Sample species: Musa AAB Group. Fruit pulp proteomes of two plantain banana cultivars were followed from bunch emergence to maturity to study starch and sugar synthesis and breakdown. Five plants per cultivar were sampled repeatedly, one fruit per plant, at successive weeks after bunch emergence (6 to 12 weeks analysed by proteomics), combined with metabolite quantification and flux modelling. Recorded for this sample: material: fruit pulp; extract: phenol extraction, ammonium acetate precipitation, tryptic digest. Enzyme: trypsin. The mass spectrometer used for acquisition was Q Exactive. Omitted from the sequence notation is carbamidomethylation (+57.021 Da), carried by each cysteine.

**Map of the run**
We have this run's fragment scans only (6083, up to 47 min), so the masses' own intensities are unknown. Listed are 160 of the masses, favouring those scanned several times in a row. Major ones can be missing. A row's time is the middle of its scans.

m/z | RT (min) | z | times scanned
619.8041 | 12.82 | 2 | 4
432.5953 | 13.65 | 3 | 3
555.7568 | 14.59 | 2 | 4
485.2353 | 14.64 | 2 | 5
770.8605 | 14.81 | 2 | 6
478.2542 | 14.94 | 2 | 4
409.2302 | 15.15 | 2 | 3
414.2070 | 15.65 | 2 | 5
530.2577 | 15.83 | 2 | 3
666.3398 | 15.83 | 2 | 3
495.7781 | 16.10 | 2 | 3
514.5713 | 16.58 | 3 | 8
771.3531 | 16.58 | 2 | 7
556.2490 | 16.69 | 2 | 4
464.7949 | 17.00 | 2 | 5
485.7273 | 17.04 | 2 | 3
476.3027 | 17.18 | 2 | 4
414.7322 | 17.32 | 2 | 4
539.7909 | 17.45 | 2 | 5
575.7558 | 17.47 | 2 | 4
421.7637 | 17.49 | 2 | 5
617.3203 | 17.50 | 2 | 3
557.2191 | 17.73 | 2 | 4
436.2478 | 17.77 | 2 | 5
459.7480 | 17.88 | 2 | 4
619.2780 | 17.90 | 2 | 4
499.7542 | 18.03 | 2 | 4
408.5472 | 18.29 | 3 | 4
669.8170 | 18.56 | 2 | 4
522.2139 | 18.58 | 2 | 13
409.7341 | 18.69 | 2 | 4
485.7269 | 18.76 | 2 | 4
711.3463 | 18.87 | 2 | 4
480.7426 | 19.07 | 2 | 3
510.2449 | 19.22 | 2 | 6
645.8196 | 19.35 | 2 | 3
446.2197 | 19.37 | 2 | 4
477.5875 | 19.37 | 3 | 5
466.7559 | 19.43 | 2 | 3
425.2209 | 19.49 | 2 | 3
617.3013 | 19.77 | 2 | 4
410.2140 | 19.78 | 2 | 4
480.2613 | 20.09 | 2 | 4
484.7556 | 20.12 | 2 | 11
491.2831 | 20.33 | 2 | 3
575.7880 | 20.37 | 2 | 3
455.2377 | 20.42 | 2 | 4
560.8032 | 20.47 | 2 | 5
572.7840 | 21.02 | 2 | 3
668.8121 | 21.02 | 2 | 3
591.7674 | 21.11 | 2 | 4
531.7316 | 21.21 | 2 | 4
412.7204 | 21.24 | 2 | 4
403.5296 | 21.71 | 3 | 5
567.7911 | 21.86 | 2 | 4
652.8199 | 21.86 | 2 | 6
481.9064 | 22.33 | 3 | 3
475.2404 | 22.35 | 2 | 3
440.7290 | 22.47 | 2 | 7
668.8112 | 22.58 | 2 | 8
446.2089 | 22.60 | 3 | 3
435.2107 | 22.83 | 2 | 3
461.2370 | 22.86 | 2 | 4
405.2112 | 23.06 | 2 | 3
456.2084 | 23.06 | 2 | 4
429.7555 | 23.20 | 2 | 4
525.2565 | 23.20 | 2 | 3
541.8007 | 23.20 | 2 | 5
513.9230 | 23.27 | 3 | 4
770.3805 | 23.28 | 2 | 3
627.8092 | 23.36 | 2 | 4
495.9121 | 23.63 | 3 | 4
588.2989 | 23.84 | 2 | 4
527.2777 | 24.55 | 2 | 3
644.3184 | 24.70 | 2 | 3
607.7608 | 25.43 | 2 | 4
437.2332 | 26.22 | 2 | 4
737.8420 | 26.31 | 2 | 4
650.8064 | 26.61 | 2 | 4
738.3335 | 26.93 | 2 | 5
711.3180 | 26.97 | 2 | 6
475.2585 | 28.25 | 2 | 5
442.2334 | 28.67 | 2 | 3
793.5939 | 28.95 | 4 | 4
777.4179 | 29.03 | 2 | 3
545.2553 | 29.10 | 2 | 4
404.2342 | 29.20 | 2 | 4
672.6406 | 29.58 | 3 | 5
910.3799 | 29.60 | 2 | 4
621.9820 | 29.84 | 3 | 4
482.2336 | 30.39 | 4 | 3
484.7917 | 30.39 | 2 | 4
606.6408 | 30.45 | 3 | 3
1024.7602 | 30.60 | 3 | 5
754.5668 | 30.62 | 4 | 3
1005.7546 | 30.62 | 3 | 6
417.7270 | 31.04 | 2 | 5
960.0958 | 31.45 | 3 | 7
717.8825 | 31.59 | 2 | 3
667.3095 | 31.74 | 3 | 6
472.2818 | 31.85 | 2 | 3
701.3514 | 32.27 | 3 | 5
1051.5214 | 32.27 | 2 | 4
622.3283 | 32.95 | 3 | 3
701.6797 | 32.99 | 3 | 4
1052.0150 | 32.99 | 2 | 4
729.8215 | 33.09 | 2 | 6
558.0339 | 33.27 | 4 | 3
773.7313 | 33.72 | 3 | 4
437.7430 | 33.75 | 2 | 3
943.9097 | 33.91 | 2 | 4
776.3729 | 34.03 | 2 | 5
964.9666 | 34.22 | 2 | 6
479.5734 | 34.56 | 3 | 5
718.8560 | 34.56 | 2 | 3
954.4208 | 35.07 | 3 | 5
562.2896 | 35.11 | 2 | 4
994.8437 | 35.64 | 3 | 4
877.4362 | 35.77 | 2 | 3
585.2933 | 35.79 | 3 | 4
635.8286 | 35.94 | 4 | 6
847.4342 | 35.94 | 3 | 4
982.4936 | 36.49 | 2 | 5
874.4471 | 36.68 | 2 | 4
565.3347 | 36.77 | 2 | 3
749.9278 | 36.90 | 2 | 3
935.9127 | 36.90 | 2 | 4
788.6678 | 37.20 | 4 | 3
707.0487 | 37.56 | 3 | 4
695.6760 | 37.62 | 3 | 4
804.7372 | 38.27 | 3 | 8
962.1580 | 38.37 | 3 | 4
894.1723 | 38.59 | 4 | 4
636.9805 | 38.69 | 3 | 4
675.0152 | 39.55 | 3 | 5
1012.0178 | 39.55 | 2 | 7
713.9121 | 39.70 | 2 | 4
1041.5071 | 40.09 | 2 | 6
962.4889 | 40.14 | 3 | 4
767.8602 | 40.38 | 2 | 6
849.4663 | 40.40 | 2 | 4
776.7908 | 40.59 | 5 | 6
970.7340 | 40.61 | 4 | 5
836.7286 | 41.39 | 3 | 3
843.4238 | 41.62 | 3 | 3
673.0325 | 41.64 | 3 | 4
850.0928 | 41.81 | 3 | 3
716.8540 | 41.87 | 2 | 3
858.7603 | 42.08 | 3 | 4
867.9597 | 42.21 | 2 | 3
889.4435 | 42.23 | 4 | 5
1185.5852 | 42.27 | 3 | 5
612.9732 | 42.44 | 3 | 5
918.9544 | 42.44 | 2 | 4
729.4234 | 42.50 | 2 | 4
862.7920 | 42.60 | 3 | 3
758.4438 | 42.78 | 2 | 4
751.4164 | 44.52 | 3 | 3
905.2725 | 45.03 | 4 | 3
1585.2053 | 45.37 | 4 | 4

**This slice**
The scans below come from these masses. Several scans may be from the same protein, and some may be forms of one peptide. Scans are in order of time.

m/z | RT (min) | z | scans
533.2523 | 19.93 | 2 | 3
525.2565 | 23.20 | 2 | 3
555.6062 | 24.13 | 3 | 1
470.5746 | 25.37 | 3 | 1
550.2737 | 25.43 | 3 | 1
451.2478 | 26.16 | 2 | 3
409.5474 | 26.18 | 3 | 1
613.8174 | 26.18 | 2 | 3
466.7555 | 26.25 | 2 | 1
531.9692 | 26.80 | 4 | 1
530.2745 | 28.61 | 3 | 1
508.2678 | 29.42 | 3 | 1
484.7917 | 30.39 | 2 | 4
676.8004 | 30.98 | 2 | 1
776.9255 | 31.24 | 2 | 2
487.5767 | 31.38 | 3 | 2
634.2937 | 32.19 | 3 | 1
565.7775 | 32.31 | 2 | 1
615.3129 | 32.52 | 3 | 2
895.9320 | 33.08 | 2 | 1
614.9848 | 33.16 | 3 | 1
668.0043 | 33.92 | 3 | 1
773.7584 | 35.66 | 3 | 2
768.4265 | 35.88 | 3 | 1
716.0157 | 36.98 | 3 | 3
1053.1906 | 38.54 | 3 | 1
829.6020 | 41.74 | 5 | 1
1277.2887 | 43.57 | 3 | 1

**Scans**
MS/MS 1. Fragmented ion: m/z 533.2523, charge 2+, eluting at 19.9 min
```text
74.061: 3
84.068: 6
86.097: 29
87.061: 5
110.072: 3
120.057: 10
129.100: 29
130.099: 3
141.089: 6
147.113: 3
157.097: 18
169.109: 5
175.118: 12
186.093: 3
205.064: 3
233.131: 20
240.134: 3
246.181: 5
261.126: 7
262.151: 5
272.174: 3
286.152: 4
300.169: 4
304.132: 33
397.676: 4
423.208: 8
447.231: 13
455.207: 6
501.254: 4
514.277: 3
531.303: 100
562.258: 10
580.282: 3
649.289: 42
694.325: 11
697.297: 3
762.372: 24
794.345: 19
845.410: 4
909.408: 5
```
Proposed sequence: GVM[Oxidation]ISDGQSR, more likely than not, 70%; alternatively GVM[Oxidation]LSDGQSR, less likely, 30%
Matched peaks (top candidate):
- imm L/I, 86.097
- a2, 129.100
- b2, 157.097
- y1, 175.118
- int M[Oxidation]I-CO, 233.131
- b3-CH4SO, 240.134
- int M[Oxidation]I, 261.126
- y2, 262.151
- b3, 304.132
- y8-CH4SO++, 423.208
- y4, 447.231
- y8++, 455.207
- precursor-CH4SO++, 501.254
- y5, 562.258
- y6, 649.289
- y7, 762.372
- y8-CH4SO, 845.410
- y8, 909.408

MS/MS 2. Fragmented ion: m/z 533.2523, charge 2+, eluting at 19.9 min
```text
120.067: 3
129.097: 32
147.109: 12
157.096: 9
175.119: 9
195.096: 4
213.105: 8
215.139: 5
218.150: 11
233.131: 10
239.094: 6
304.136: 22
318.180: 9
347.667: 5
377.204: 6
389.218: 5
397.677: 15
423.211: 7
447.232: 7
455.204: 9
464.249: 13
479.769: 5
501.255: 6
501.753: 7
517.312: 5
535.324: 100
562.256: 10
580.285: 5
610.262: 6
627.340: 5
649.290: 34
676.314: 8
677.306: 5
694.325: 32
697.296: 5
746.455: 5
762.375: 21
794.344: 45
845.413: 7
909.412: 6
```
Proposed sequence: GVM[Oxidation]ISDGQSR, more likely than not, 70%; alternatively GVM[Oxidation]LSDGQSR, less likely, 30%
Matched peaks (top candidate):
- b2, 157.096
- y1, 175.119
- b3, 304.136
- y8-CH4SO++, 423.211
- y4, 447.232
- y8++, 455.204
- precursor-CH4SO++, 501.255
- precursor-CH4SO++ isotope, 501.753
- y5, 562.256
- y6, 649.290
- y7, 762.375
- y8-CH4SO, 845.413
- y8, 909.412

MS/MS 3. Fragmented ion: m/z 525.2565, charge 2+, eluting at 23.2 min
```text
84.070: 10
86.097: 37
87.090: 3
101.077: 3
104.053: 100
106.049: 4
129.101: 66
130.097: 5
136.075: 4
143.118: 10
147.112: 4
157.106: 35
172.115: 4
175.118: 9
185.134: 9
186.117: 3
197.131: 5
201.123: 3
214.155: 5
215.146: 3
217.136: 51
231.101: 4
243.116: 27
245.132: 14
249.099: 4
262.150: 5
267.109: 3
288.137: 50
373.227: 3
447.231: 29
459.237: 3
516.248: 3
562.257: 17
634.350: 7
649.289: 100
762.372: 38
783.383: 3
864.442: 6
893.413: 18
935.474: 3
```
Proposed sequence: GVMISDGQSR, more likely than not, 70%; alternatively GVMLSDGQSR, less likely, 30%
Matched peaks (top candidate):
- imm L/I, 86.097
- imm M, 104.053
- a2, 129.101
- y1, 175.118
- int IS, 201.123
- int MI-CO, 217.136
- int MI, 245.132
- y2, 262.150
- b3, 288.137
- y4, 447.231
- precursor-H2O++, 516.248
- y5, 562.257
- y6, 649.289
- y7, 762.372
- y8, 893.413

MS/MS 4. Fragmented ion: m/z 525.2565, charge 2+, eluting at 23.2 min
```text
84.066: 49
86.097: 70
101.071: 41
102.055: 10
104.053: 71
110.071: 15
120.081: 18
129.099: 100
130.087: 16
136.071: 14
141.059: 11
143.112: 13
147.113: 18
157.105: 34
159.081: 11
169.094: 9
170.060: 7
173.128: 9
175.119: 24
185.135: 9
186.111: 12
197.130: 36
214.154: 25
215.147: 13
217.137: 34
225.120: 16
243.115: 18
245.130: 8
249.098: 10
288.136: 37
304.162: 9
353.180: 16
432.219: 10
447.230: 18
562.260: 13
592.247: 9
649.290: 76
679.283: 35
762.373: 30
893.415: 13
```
Proposed sequence: GVMISDGQSR, more likely than not, 70%; alternatively GVMLSDGQSR, less likely, 30%
Matched peaks (top candidate):
- imm L/I, 86.097
- imm Q, 101.071
- imm M, 104.053
- y1, 175.119
- b3, 288.136
- y4, 447.230
- y5, 562.260
- y6, 649.290
- y7, 762.373
- y8, 893.415

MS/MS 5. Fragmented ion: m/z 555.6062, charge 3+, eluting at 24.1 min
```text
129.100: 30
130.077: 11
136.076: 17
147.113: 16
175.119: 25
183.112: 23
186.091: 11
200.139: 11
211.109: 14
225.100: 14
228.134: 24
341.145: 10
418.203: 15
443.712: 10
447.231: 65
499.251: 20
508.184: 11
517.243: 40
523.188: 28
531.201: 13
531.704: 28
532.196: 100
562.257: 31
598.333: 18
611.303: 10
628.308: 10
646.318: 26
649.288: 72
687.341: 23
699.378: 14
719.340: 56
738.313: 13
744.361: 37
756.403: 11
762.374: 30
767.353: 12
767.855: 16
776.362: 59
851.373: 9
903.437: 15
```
Proposed sequence: INTDRGVM[Oxidation]ISDGQSR, more likely than not, 70%; alternatively INTDRGVM[Oxidation]LSDGQSR, less likely, 30%
Matched peaks (top candidate):
- y1, 175.119
- a2, 200.139
- b2-NH3, 211.109
- b2, 228.134
- b8-NH3++, 443.712
- y4, 447.231
- y5, 562.257
- y11++, 611.303
- y6, 649.288
- y13-CH4SO++, 687.341
- y13++, 719.340
- y7-H2O, 744.361
- b7, 756.403
- y7, 762.374
- y14-H2O++, 767.353
- y14-NH3++, 767.855
- y14++, 776.362
- b8, 903.437

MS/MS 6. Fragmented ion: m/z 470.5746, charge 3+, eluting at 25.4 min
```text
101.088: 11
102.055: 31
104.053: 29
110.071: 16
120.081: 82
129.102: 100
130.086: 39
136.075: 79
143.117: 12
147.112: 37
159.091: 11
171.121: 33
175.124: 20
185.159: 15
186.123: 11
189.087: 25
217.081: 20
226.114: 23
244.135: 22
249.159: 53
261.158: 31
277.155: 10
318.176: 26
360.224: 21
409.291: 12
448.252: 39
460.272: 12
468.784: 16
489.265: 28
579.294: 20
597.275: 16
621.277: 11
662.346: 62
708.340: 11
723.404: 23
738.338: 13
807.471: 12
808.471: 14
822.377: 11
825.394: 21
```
Proposed sequence: KGVYMENVEVNK, almost certain, 99%
Matched peaks:
- imm E, 102.055
- imm M, 104.053
- y1-H2O, 129.102
- y1-NH3, 130.086
- imm Y, 136.075
- y1, 147.112
- b2, 186.123
- y2, 261.158
- y3, 360.224
- b4, 448.252
- y4, 489.265
- b5, 579.294
- b6, 708.340
- b7, 822.377

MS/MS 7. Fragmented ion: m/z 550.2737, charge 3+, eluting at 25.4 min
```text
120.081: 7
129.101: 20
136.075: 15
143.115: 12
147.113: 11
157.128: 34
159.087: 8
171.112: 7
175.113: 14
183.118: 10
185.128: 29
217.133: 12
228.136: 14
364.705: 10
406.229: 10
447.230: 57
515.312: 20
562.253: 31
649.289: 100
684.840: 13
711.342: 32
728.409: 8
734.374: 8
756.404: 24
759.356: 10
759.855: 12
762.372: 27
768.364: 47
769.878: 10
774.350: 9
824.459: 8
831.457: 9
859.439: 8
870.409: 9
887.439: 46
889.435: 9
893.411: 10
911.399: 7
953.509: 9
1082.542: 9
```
Proposed sequence: INTDRGVMISDGQSR, more likely than not, 70%; alternatively INTDRGVMLSDGQSR, less likely, 30%
Matched peaks (top candidate):
- b2, 228.136
- y4, 447.230
- y5, 562.253
- y6, 649.289
- y13++, 711.342
- a7, 728.409
- b7, 756.404
- y14-H2O++, 759.356
- y14-NH3++, 759.855
- y7, 762.372
- y14++, 768.364
- a8, 859.439
- b8-NH3, 870.409
- b8, 887.439
- y8, 893.411

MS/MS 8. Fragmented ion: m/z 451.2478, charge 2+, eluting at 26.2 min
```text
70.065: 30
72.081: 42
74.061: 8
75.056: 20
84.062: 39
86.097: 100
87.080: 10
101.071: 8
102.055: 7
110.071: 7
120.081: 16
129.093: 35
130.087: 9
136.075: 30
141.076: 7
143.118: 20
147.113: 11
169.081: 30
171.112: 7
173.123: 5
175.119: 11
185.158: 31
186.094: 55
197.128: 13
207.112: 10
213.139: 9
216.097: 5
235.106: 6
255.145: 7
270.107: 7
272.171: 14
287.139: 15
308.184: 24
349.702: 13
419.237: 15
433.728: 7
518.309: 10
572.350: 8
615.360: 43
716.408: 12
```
Proposed sequence: GQTPVFPR, almost certain, 99%
Matched peaks:
- imm P, 70.065
- imm V, 72.081
- imm T, 74.061
- imm Q, 101.071
- imm F, 120.081
- y1, 175.119
- y2-NH3, 255.145
- b3-NH3, 270.107
- y2, 272.171
- y5++, 308.184
- y6-H2O++, 349.702
- y3, 419.237
- y4, 518.309
- y5, 615.360
- y6, 716.408

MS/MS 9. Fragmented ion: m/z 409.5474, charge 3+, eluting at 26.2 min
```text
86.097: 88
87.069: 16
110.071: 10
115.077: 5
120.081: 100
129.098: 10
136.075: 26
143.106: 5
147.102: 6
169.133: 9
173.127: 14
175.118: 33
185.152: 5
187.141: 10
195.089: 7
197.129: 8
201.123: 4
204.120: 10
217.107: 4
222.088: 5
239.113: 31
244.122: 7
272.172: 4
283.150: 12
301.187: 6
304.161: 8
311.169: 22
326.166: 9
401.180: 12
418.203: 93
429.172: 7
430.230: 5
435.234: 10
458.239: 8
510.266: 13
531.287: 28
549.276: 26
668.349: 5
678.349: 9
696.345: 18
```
Proposed sequence: THPVNFLNER, almost certain, 99%
Matched peaks:
- imm L/I, 86.097
- imm H, 110.071
- imm F, 120.081
- int PV-CO, 169.133
- y1, 175.118
- int PV, 197.129
- b2, 239.113
- y2, 304.161
- int PVN, 311.169
- y3-NH3, 401.180
- y3, 418.203
- b4, 435.234
- int PVNF, 458.239
- y4, 531.287
- b5, 549.276
- a6, 668.349
- y5, 678.349
- b6, 696.345

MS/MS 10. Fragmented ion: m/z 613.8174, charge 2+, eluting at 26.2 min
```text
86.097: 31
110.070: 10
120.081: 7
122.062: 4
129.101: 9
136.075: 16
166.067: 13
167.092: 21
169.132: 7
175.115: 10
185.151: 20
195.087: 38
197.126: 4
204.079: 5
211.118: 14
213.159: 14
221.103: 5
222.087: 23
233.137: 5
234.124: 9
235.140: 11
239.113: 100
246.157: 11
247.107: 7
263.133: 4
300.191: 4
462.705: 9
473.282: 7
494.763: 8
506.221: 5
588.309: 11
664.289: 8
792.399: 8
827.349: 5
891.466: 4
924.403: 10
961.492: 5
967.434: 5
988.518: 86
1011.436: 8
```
Proposed sequence: THPVNFLNER, highly likely, 90%
Matched peaks:
- imm L/I, 86.097
- imm H, 110.070
- imm F, 120.081
- int PV-CO, 169.132
- int PV, 197.126
- a2, 211.118
- b2-H2O, 221.103
- b2, 239.113
- y8++, 494.763
- y6, 792.399
- y7, 891.466
- y8, 988.518

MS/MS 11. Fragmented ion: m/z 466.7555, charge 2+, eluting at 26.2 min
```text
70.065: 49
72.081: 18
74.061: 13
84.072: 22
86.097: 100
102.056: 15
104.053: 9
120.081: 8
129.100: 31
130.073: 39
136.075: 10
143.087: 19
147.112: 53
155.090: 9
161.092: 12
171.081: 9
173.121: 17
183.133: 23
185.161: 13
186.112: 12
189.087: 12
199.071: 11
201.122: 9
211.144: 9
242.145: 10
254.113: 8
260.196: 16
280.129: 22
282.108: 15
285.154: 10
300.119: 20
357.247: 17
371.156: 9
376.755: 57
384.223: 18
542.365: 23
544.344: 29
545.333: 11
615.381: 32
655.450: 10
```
Proposed sequence: [Acetyl]-SSTAGQVIK, almost certain, 99%
Matched peaks:
- imm V, 72.081
- imm T, 74.061
- imm L/I, 86.097
- a1, 102.056
- y1, 147.112
- a2, 189.087
- b2-H2O, 199.071
- y2, 260.196
- int GQV, 285.154
- b3-H2O, 300.119
- b4-H2O, 371.156
- y5, 544.344
- y6, 615.381

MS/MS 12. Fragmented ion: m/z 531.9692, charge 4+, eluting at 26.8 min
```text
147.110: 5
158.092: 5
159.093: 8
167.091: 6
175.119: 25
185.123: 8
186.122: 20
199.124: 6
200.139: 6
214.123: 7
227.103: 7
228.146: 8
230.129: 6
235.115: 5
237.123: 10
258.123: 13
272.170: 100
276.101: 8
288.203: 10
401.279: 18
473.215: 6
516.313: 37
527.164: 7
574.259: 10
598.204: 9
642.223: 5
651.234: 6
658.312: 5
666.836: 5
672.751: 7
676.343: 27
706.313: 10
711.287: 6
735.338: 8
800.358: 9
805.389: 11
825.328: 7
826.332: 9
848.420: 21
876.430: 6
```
Proposed sequence: ECAHCKSEDSNMCDLLR, highly likely, 90%
Matched peaks:
- y1-NH3, 158.092
- y1, 175.119
- y2, 288.203
- y4, 516.313
- b11-NH3++, 651.234
- y5, 676.343

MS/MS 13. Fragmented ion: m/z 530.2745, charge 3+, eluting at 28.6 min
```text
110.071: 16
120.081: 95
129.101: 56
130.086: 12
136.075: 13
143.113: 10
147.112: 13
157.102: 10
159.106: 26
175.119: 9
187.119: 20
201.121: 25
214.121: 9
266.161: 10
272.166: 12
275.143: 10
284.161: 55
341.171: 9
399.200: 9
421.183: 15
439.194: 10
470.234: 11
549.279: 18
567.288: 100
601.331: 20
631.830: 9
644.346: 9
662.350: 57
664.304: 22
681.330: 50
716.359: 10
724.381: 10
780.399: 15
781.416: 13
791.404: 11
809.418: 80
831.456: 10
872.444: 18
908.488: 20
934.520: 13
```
Proposed sequence: KFGVTEFVNPADHK, almost certain, 99%
Matched peaks:
- imm H, 110.071
- imm F, 120.081
- y1-H2O, 129.101
- y1-NH3, 130.086
- y1, 147.112
- y2-H2O, 266.161
- y5-H2O++, 275.143
- y6++, 341.171
- y3, 399.200
- int PADH, 421.183
- y4, 470.234
- y5-H2O, 549.279
- y5, 567.288
- b6, 662.350
- y6-NH3, 664.304
- y6, 681.330
- y7, 780.399
- b7-H2O, 791.404
- b7, 809.418
- b8, 908.488

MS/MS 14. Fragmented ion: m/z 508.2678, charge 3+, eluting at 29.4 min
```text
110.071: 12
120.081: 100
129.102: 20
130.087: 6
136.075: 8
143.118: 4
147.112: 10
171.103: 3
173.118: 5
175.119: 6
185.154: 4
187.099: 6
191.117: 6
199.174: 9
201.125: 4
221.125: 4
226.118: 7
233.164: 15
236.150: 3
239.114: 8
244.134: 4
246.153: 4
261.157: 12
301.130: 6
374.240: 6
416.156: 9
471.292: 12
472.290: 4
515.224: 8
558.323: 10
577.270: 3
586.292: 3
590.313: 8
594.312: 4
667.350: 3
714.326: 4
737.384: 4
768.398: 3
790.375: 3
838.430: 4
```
Proposed sequence: FITHSVTFSEINK, almost certain, 99%
Matched peaks:
- imm H, 110.071
- imm F, 120.081
- y1-H2O, 129.102
- y1-NH3, 130.087
- y1, 147.112
- a2, 233.164
- int TH, 239.114
- b2, 261.157
- y3, 374.240
- b5, 586.292
- y5, 590.313
- b6-H2O, 667.350
- y6, 737.384
- b7-H2O, 768.398
- y7, 838.430

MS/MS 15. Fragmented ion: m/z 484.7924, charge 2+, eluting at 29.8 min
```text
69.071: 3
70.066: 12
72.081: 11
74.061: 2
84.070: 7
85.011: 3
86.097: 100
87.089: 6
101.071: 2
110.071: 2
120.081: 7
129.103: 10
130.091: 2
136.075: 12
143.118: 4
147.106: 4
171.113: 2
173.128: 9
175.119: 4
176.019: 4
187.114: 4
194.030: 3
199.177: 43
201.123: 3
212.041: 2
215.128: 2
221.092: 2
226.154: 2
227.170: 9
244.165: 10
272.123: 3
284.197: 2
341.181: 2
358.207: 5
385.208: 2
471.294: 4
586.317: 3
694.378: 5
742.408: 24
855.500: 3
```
Proposed sequence: IIGVDLNPK, more likely than not, 70%; alternatively IIGVDINPK, less likely, 30%
Matched peaks (top candidate):
- imm P, 70.066
- imm V, 72.081
- imm L/I, 86.097
- y1-H2O, 129.103
- int IG-CO, 143.118
- int IG, 171.113
- a2, 199.177
- y2-H2O, 226.154
- y2, 244.165
- int GVD, 272.123
- b3, 284.197
- y3-NH3, 341.181
- y3, 358.207
- int IGVD, 385.208
- y4, 471.294
- y5, 586.317
- y7, 742.408

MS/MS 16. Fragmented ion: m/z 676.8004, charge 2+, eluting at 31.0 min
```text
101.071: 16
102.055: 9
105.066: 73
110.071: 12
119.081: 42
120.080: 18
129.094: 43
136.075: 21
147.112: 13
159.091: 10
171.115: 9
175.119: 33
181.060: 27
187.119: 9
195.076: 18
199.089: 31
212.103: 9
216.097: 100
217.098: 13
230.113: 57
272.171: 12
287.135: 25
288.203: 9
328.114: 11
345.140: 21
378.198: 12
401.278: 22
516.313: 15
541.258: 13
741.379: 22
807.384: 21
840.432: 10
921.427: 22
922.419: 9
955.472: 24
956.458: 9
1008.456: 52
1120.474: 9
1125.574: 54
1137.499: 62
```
Proposed sequence: SQESNMCDLLR, almost certain, 99%
Matched peaks:
- imm Q, 101.071
- imm E, 102.055
- y1, 175.119
- b2, 216.097
- y2, 288.203
- b3-NH3, 328.114
- b3, 345.140
- y4, 516.313
- y6, 807.384
- y7, 921.427
- y8, 1008.456
- y9-NH3, 1120.474
- y9, 1137.499

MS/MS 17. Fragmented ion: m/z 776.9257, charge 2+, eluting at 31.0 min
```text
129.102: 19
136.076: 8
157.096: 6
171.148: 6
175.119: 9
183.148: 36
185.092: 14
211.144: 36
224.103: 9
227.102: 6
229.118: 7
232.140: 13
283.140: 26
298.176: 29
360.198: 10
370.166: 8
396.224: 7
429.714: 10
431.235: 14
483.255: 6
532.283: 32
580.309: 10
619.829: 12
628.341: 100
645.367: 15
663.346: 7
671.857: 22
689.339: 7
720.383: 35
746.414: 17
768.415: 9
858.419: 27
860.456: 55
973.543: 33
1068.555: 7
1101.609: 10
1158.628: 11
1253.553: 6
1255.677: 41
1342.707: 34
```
Proposed sequence: LPSPGQINTITAQGR, almost certain, 99%
Matched peaks:
- int PS-CO, 157.096
- y1, 175.119
- a2, 183.148
- int PS, 185.092
- b2, 211.144
- y2, 232.140
- int PGQ, 283.140
- b3, 298.176
- y3, 360.198
- int PGQI, 396.224
- y4, 431.235
- y5, 532.283
- b6, 580.309
- y12-NH3++, 619.829
- y12++, 628.341
- y6, 645.367
- y13-NH3++, 663.346
- y13++, 671.857
- y14++, 720.383
- y7, 746.414
- precursor-NH3++, 768.415
- y8, 860.456
- y9, 973.543
- y10, 1101.609
- y11, 1158.628
- y12, 1255.677
- y13, 1342.707

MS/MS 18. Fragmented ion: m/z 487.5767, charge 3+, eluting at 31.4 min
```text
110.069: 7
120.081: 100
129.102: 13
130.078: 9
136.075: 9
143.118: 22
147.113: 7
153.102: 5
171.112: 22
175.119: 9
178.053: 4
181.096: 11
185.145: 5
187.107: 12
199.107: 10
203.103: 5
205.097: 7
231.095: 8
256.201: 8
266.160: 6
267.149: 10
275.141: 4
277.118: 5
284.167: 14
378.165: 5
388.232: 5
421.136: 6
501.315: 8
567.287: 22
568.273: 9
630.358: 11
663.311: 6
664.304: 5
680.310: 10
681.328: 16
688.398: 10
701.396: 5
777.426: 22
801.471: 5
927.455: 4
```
Relative to scan 13, this peptide measures about 128.09 Da lighter. Recurring here: that scan's y1 and y5. Moved by the same mass: scan 13's b7 to 681.328 (b6 here).
Proposed sequence: FGVTEFVNPADHK, almost certain, 99%
Matched peaks:
- imm H, 110.069
- imm F, 120.081
- y1-H2O, 129.102
- y1, 147.113
- int TE-CO, 203.103
- b2, 205.097
- int TE, 231.095
- y2-H2O, 266.160
- y2-NH3, 267.149
- y5-H2O++, 275.141
- int EF, 277.118
- y2, 284.167
- int TEF, 378.165
- y5, 567.287
- b6-H2O, 663.311
- y6-NH3, 664.304
- b6, 681.328
- y8, 927.455

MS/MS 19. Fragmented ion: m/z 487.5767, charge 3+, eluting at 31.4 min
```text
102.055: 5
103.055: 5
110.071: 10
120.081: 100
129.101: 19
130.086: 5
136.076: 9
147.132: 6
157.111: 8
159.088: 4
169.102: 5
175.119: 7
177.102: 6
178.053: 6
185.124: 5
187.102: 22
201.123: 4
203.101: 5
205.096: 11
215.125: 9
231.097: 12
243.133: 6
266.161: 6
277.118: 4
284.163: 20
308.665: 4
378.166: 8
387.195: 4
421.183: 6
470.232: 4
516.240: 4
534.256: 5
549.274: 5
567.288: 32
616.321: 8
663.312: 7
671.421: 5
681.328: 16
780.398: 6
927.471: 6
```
Same precursor as scan 18 and at about the same time. Shared peaks include scan 18's b2, b6, y5 and y8.
Proposed sequence: FGVTEFVNPADHK, almost certain, 99%
Matched peaks:
- imm E, 102.055
- imm H, 110.071
- imm F, 120.081
- y1-H2O, 129.101
- y1-NH3, 130.086
- a2, 177.102
- int VT, 201.123
- int TE-CO, 203.101
- b2, 205.096
- int TE, 231.097
- y2-H2O, 266.161
- int EF, 277.118
- int TEF, 378.166
- int PADH, 421.183
- y4, 470.232
- b5-H2O, 516.240
- b5, 534.256
- y5-H2O, 549.274
- y5, 567.288
- b6-H2O, 663.312
- b6, 681.328
- b7, 780.398
- y8, 927.471

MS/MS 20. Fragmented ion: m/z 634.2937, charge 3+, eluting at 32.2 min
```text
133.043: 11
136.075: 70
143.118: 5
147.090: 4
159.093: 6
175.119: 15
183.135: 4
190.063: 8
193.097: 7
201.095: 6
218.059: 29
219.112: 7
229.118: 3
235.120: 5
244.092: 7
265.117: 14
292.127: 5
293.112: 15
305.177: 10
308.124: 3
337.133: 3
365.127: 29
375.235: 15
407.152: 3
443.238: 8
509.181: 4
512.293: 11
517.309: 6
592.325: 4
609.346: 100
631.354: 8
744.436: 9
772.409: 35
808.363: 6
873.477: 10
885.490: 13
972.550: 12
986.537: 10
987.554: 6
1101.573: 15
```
Proposed sequence: CGFSGYQDTLYPHSLR, almost certain, 99%
Matched peaks:
- a1, 133.043
- imm Y, 136.075
- y1, 175.119
- a2, 190.063
- b2, 218.059
- int PH, 235.120
- int QD, 244.092
- int YQ, 292.127
- y5++, 305.177
- int SGY, 308.124
- a3, 337.133
- b3, 365.127
- y3, 375.235
- b5, 509.181
- y4, 512.293
- y5-NH3, 592.325
- y5, 609.346
- y6, 772.409
- y7, 885.490
- y8, 986.537
- y9, 1101.573

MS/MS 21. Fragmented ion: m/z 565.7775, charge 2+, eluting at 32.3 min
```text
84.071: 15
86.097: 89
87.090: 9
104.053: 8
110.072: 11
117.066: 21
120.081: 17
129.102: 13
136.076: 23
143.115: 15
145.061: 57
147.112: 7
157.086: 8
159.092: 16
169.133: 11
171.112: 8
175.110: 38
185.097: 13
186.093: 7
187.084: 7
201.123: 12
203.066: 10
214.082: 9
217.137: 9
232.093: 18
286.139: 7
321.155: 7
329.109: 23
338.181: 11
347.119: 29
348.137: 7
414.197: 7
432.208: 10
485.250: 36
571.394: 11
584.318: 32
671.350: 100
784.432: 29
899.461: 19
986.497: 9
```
Proposed sequence: SGSDLSVFYR, almost certain, 99%
Matched peaks:
- imm L/I, 86.097
- a2, 117.066
- imm F, 120.081
- imm Y, 136.076
- b2, 145.061
- int LS, 201.123
- int SD, 203.066
- b3-H2O, 214.082
- b3, 232.093
- y2-NH3, 321.155
- b4-H2O, 329.109
- y2, 338.181
- b4, 347.119
- y3, 485.250
- y4, 584.318
- y5, 671.350
- y6, 784.432
- y7, 899.461
- y8, 986.497

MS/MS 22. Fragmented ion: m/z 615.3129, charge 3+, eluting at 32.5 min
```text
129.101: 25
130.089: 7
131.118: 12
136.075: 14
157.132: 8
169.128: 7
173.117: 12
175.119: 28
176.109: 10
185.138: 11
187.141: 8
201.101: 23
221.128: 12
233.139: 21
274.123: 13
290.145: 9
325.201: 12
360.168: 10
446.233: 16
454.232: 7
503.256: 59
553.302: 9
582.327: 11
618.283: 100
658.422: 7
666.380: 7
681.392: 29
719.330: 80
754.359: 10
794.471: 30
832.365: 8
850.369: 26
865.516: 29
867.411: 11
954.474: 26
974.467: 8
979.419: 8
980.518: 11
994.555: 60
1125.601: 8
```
Proposed sequence: KPVQEVLAEMTN[Deamidated]GGVDR, almost certain, 99%
Matched peaks:
- y1, 175.119
- y2, 290.145
- y7++, 360.168
- y4, 446.233
- int PVQE, 454.232
- y5, 503.256
- b5, 582.327
- y6, 618.283
- int PVQEVL, 666.380
- b6, 681.392
- y7, 719.330
- b7, 794.471
- y8-H2O, 832.365
- y8, 850.369
- b8, 865.516
- y9, 979.419
- b9, 994.555
- b10, 1125.601

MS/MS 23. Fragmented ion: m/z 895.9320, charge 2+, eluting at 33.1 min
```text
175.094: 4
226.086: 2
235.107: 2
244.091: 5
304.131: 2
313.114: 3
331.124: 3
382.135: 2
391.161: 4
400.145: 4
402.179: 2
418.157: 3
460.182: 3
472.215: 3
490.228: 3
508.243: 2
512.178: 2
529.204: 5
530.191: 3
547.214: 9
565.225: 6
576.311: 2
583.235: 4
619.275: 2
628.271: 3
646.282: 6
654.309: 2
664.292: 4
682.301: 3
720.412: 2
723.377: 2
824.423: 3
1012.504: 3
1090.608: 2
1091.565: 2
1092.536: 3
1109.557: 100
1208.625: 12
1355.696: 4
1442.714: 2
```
Proposed sequence: SSSSSFVPSTTFSSNLR, almost certain, 99%
Matched peaks:
- int SF, 235.107
- b3-H2O, 244.091
- b4-H2O, 331.124
- b5-H2O, 418.157
- b6-H2O, 565.225
- y5, 576.311
- b6, 583.235
- a7, 654.309
- b7-H2O, 664.292
- b7, 682.301
- y6, 723.377
- y7, 824.423
- y9, 1012.504
- y10-NH3, 1092.536
- y10, 1109.557
- y11, 1208.625
- y12, 1355.696
- y13, 1442.714

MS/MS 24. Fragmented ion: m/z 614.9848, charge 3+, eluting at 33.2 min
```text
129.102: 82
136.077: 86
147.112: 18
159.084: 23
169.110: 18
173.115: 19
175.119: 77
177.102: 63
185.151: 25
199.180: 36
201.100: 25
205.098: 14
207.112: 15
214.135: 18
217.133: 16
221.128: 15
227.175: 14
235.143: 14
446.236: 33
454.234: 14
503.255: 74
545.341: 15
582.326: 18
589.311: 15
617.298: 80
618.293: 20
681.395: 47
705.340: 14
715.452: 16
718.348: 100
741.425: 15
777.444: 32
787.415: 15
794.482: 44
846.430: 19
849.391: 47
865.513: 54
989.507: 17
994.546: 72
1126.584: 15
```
Relative to scan 22, this peptide measures about 0.98 Da lighter. Shared peaks include that scan's b5, b6, b7, b8, b9, y1, y4 and y5. Shifted by that mass: that scan's y6 to 617.298, y7 to 718.348, y8 to 849.391.
Proposed sequence: KPVQEVLAEMTNGGVDR, almost certain, 99%
Matched peaks:
- y1, 175.119
- y4, 446.236
- y5, 503.255
- b5, 582.326
- y6, 617.298
- b6, 681.395
- y7, 718.348
- b7-NH3, 777.444
- b7, 794.482
- y8, 849.391
- b8, 865.513
- b9, 994.546

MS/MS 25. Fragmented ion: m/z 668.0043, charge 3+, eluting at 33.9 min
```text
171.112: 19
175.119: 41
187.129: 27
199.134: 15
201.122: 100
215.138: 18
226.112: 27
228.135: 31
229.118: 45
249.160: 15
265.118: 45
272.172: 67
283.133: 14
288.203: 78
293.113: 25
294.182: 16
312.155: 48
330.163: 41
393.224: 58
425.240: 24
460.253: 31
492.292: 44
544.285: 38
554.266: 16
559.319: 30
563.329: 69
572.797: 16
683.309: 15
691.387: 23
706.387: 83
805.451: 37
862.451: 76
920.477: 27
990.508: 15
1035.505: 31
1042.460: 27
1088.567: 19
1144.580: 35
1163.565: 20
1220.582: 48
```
Proposed sequence: DLTIENTAGPQGNQAVAFR, almost certain, 99%
Matched peaks:
- int AV, 171.112
- y1, 175.119
- a2, 201.122
- int LT, 215.138
- b2, 229.118
- b3-H2O, 312.155
- b3, 330.163
- y3, 393.224
- b4-H2O, 425.240
- y4, 492.292
- y10++, 544.285
- y5, 563.329
- y11++, 572.797
- y6, 691.387
- y8, 862.451
- y9, 990.508
- y11, 1144.580

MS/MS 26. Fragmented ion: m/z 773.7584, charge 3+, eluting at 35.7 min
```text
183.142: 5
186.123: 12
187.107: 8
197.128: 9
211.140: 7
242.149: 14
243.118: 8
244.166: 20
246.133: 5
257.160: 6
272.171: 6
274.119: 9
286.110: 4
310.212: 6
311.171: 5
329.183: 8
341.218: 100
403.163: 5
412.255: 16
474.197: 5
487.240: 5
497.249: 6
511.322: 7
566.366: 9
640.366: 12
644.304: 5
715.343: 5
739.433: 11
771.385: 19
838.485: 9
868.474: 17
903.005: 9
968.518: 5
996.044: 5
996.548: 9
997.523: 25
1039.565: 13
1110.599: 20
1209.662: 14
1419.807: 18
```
Proposed sequence: AAVSWEAGKPLVIEEVEVAPPK, almost certain, 99%
Matched peaks:
- int GK, 186.123
- int VS, 187.107
- b3, 242.149
- y2, 244.166
- int AGK, 257.160
- int SW, 274.119
- int PLV, 310.212
- b4-H2O, 311.171
- b4, 329.183
- y3, 341.218
- int SWE, 403.163
- y4, 412.255
- int SWEA, 474.197
- b5-H2O, 497.249
- y5, 511.322
- y6, 640.366
- b6, 644.304
- b7, 715.343
- y7, 739.433
- y16++, 838.485
- y8, 868.474
- y17++, 903.005
- y18++, 996.044
- y18++ isotope, 996.548
- y19++, 1039.565
- b11, 1110.599
- b12, 1209.662
- y13, 1419.807

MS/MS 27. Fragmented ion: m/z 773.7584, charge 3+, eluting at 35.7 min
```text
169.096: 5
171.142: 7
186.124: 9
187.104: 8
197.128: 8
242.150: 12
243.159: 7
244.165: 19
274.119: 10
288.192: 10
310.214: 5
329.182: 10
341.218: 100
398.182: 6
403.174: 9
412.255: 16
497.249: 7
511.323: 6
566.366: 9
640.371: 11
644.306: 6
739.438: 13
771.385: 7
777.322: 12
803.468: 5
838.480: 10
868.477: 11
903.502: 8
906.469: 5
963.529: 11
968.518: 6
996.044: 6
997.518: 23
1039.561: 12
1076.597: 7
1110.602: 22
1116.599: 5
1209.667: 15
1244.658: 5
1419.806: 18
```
The same precursor as scan 26 and at about the same time. Recurring here: that scan's y5, y6, y7, y8, y13, y16++, y18++ and y19++.
Proposed sequence: AAVSWEAGKPLVIEEVEVAPPK, almost certain, 99%
Matched peaks:
- int AP, 169.096
- int GK, 186.124
- b3, 242.150
- y2, 244.165
- int SW, 274.119
- int PLV, 310.214
- b4, 329.182
- y3, 341.218
- y4, 412.255
- b5-H2O, 497.249
- y5, 511.323
- y6, 640.371
- b6, 644.306
- y7, 739.438
- y16++, 838.480
- y8, 868.477
- y18++, 996.044
- b10, 997.518
- y19++, 1039.561
- b11, 1110.602
- b12, 1209.667
- y13, 1419.806

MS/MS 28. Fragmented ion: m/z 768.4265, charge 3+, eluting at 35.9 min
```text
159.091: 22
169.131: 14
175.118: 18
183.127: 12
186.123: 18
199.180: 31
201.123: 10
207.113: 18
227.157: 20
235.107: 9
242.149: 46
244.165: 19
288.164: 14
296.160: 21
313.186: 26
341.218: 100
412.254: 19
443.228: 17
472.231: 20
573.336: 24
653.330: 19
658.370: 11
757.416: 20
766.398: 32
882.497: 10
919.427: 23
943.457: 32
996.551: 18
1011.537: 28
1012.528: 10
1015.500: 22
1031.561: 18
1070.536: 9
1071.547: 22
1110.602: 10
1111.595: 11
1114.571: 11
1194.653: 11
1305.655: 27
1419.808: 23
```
Proposed sequence: AAVAWEAGKPLVVEEIEVAPPK, highly likely, 90%
Matched peaks:
- imm W, 159.091
- b3, 242.149
- y2, 244.165
- b4, 313.186
- y3, 341.218
- y4, 412.254
- y8, 882.497
- y9, 1011.537
- y19++, 1031.561
- y10, 1110.602
- y13, 1419.808

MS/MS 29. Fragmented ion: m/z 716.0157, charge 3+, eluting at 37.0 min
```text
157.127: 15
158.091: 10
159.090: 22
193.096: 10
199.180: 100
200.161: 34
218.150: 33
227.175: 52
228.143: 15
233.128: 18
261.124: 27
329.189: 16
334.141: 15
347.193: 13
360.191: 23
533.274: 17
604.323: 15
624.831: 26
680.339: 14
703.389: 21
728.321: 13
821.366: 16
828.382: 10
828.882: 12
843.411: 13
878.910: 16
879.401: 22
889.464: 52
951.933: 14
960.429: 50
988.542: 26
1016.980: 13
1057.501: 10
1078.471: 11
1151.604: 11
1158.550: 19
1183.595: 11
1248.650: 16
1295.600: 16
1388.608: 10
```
Proposed sequence: ILYTSLCHTDVYFWEAK, almost certain, 99%
Matched peaks:
- imm W, 159.090
- a2, 199.180
- y2, 218.150
- b2, 227.175
- y3, 347.193
- y4, 533.274
- y5, 680.339
- y11++, 728.321
- y13++, 828.382
- y13++ isotope, 828.882
- y6, 843.411
- y14++, 878.910
- y15-NH3++, 951.933
- y15++, 960.429
- y16++, 1016.980
- y8, 1057.501
- y9, 1158.550
- y10, 1295.600

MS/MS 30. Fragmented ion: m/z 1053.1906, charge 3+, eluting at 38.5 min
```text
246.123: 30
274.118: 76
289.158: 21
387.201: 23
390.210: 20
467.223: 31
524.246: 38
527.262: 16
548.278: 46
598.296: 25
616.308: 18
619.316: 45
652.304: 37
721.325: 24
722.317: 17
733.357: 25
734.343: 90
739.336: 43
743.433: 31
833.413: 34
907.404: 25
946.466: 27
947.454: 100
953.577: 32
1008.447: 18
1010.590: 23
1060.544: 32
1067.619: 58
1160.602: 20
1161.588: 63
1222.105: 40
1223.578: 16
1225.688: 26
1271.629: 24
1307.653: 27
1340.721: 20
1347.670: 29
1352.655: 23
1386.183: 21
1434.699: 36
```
Proposed sequence: SWLSAAVGNQDTCKEGLDSAGGPLGGLAAGGLK, highly likely, 90%
Matched peaks:
- a2, 246.123
- b2, 274.118
- b3, 387.201
- b5-H2O, 527.262
- b6-H2O, 598.296
- b6, 616.308
- y9, 743.433
- y11, 953.577
- y12, 1010.590
- y13, 1067.619
- y26++, 1222.105
- y15, 1225.688
- y27++, 1271.629
- y16, 1340.721
- y30++, 1386.183

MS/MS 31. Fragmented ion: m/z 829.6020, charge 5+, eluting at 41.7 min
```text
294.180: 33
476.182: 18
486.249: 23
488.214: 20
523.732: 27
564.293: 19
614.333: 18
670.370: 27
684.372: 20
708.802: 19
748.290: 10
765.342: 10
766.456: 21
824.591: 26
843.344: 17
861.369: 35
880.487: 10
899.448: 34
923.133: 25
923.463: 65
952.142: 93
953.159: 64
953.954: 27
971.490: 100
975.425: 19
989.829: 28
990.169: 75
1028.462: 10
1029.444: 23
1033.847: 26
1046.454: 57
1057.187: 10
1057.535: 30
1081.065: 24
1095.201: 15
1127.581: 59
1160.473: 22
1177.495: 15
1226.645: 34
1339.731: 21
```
Proposed sequence: SVECTGNINAMISAFECVHDGWGVAVLVGVPHKDAEFK, highly likely, 90%
Matched peaks:
- y2, 294.180
- b4, 476.182
- y8++, 486.249
- y10++, 564.293
- y12++, 670.370
- b7, 748.290
- b8, 861.369
- y24+++, 899.448
- y26+++, 952.142
- y8, 971.490
- b9, 975.425
- y27+++, 989.829
- y27+++ isotope, 990.169
- b10, 1046.454
- y29+++, 1057.187
- y20++, 1081.065
- y30+++, 1095.201
- y10, 1127.581
- b11-NH3, 1160.473
- b11, 1177.495
- y11, 1226.645
- y12, 1339.731

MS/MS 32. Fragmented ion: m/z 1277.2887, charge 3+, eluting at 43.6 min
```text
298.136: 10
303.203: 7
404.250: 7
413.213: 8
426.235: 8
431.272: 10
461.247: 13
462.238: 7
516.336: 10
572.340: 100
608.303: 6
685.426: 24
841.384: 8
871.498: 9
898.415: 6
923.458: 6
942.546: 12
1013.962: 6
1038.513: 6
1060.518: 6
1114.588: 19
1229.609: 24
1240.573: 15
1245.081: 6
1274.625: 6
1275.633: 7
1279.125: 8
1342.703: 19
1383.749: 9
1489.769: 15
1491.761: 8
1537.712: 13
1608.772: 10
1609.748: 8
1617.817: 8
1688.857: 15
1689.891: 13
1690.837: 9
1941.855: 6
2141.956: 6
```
Proposed sequence: VNWPGYHAISDPAEAGEFTVAQFIDGDAWLPATGVK, highly likely, 90%
Matched peaks:
- y3, 303.203
- y4, 404.250
- int PATGV, 426.235
- y6, 572.340
- y7, 685.426
- y8, 871.498
- y9, 942.546
- b9, 1038.513
- y11, 1114.588
- y12, 1229.609
- b11, 1240.573
- y13, 1342.703
- y14, 1489.769
- b14, 1537.712
- b15, 1608.772
- y15, 1617.817
- y16, 1688.857
- b18, 1941.855
- b20, 2141.956

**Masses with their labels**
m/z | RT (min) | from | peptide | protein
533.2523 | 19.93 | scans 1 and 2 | GVM[Oxidation]ISDGQSR (I or L uncertain) | Alcohol dehydrogenase 1 (A0A804I143)
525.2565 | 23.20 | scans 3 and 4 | GVMISDGQSR (I or L uncertain) | Alcohol dehydrogenase 1 (A0A804I143)
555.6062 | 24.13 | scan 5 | INTDRGVM[Oxidation]ISDGQSR (I or L uncertain) | Alcohol dehydrogenase 1 (A0A804I143)
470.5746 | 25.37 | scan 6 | KGVYMENVEVNK | Pectinesterase (A0A804I8T8)
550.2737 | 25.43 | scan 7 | INTDRGVMISDGQSR (I or L uncertain) | Alcohol dehydrogenase 1 (A0A804I143)
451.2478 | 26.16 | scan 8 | GQTPVFPR | Alcohol dehydrogenase 1 (A0A804I143)
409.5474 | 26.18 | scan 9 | THPVNFLNER | Alcohol dehydrogenase 1 (A0A804I143)
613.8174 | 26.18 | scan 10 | THPVNFLNER | Alcohol dehydrogenase 1 (A0A804I143)
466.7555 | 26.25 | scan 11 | [Acetyl]-SSTAGQVIK | Alcohol dehydrogenase 1 (A0A804I143)
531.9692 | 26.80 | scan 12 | ECAHCKSEDSNMCDLLR | Alcohol dehydrogenase 1 (A0A804I143)
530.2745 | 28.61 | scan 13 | KFGVTEFVNPADHK | Alcohol dehydrogenase 1 (A0A804I143)
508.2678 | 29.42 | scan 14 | FITHSVTFSEINK | a variant or close relative of Alcohol dehydrogenase 1 (A0A804I143)
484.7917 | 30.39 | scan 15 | IIGVDLNPK (I or L uncertain) | Alcohol dehydrogenase 1 (A0A804I143)
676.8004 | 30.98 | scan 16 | SQESNMCDLLR | a variant or close relative of Alcohol dehydrogenase 1 (A0A804I143)
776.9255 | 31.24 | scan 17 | LPSPGQINTITAQGR | Pectinesterase (A0A804I8T8)
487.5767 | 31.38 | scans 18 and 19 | FGVTEFVNPADHK | Alcohol dehydrogenase 1 (A0A804I143)
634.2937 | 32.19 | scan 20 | CGFSGYQDTLYPHSLR | Pectinesterase (A0A804I8T8)
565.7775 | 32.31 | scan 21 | SGSDLSVFYR | Pectinesterase (A0A804I8T8)
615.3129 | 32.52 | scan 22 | KPVQEVLAEMTN[Deamidated]GGVDR | Alcohol dehydrogenase 1 (A0A804I143)
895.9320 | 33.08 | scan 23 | SSSSSFVPSTTFSSNLR | Pectinesterase (A0A804I8T8)
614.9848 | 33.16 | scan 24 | KPVQEVLAEMTNGGVDR | Alcohol dehydrogenase 1 (A0A804I143)
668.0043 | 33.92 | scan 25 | DLTIENTAGPQGNQAVAFR | Pectinesterase (A0A804I8T8)
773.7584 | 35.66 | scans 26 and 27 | AAVSWEAGKPLVIEEVEVAPPK | Alcohol dehydrogenase 1 (A0A804I143)
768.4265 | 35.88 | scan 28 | AAVAWEAGKPLVVEEIEVAPPK | a variant or close relative of Alcohol dehydrogenase 1 (A0A804I143)
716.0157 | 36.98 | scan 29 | ILYTSLCHTDVYFWEAK | Alcohol dehydrogenase 1 (A0A804I143)
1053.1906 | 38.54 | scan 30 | SWLSAAVGNQDTCKEGLDSAGGPLGGLAAGGLK | Pectinesterase (A0A804I8T8)
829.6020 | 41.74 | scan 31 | SVECTGNINAMISAFECVHDGWGVAVLVGVPHKDAEFK | Alcohol dehydrogenase 1 (A0A804I143)
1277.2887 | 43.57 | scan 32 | VNWPGYHAISDPAEAGEFTVAQFIDGDAWLPATGVK | Pectinesterase (A0A804I8T8)

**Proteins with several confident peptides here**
- Scans 1, 2, 3, 4, 5, 7, 8, 9, 10, 11, 12, 13, 14, 15, 16, 18, 19, 22, 24, 26, 27, 28, 29 and 31: 16 peptides of Alcohol dehydrogenase 1 (GSMUA_65010.1, A0A804I143, Musa acuminata) or of its close relatives.
- Scans 6, 17, 20, 21, 23, 25, 30 and 32: 8 peptides of Pectinesterase (GSMUA_208570.1, A0A804I8T8, Musa acuminata). These scans cover residues 24-40, 110-142, 227-238, 284-328, 360-374 and 464-499 of its 506 residues.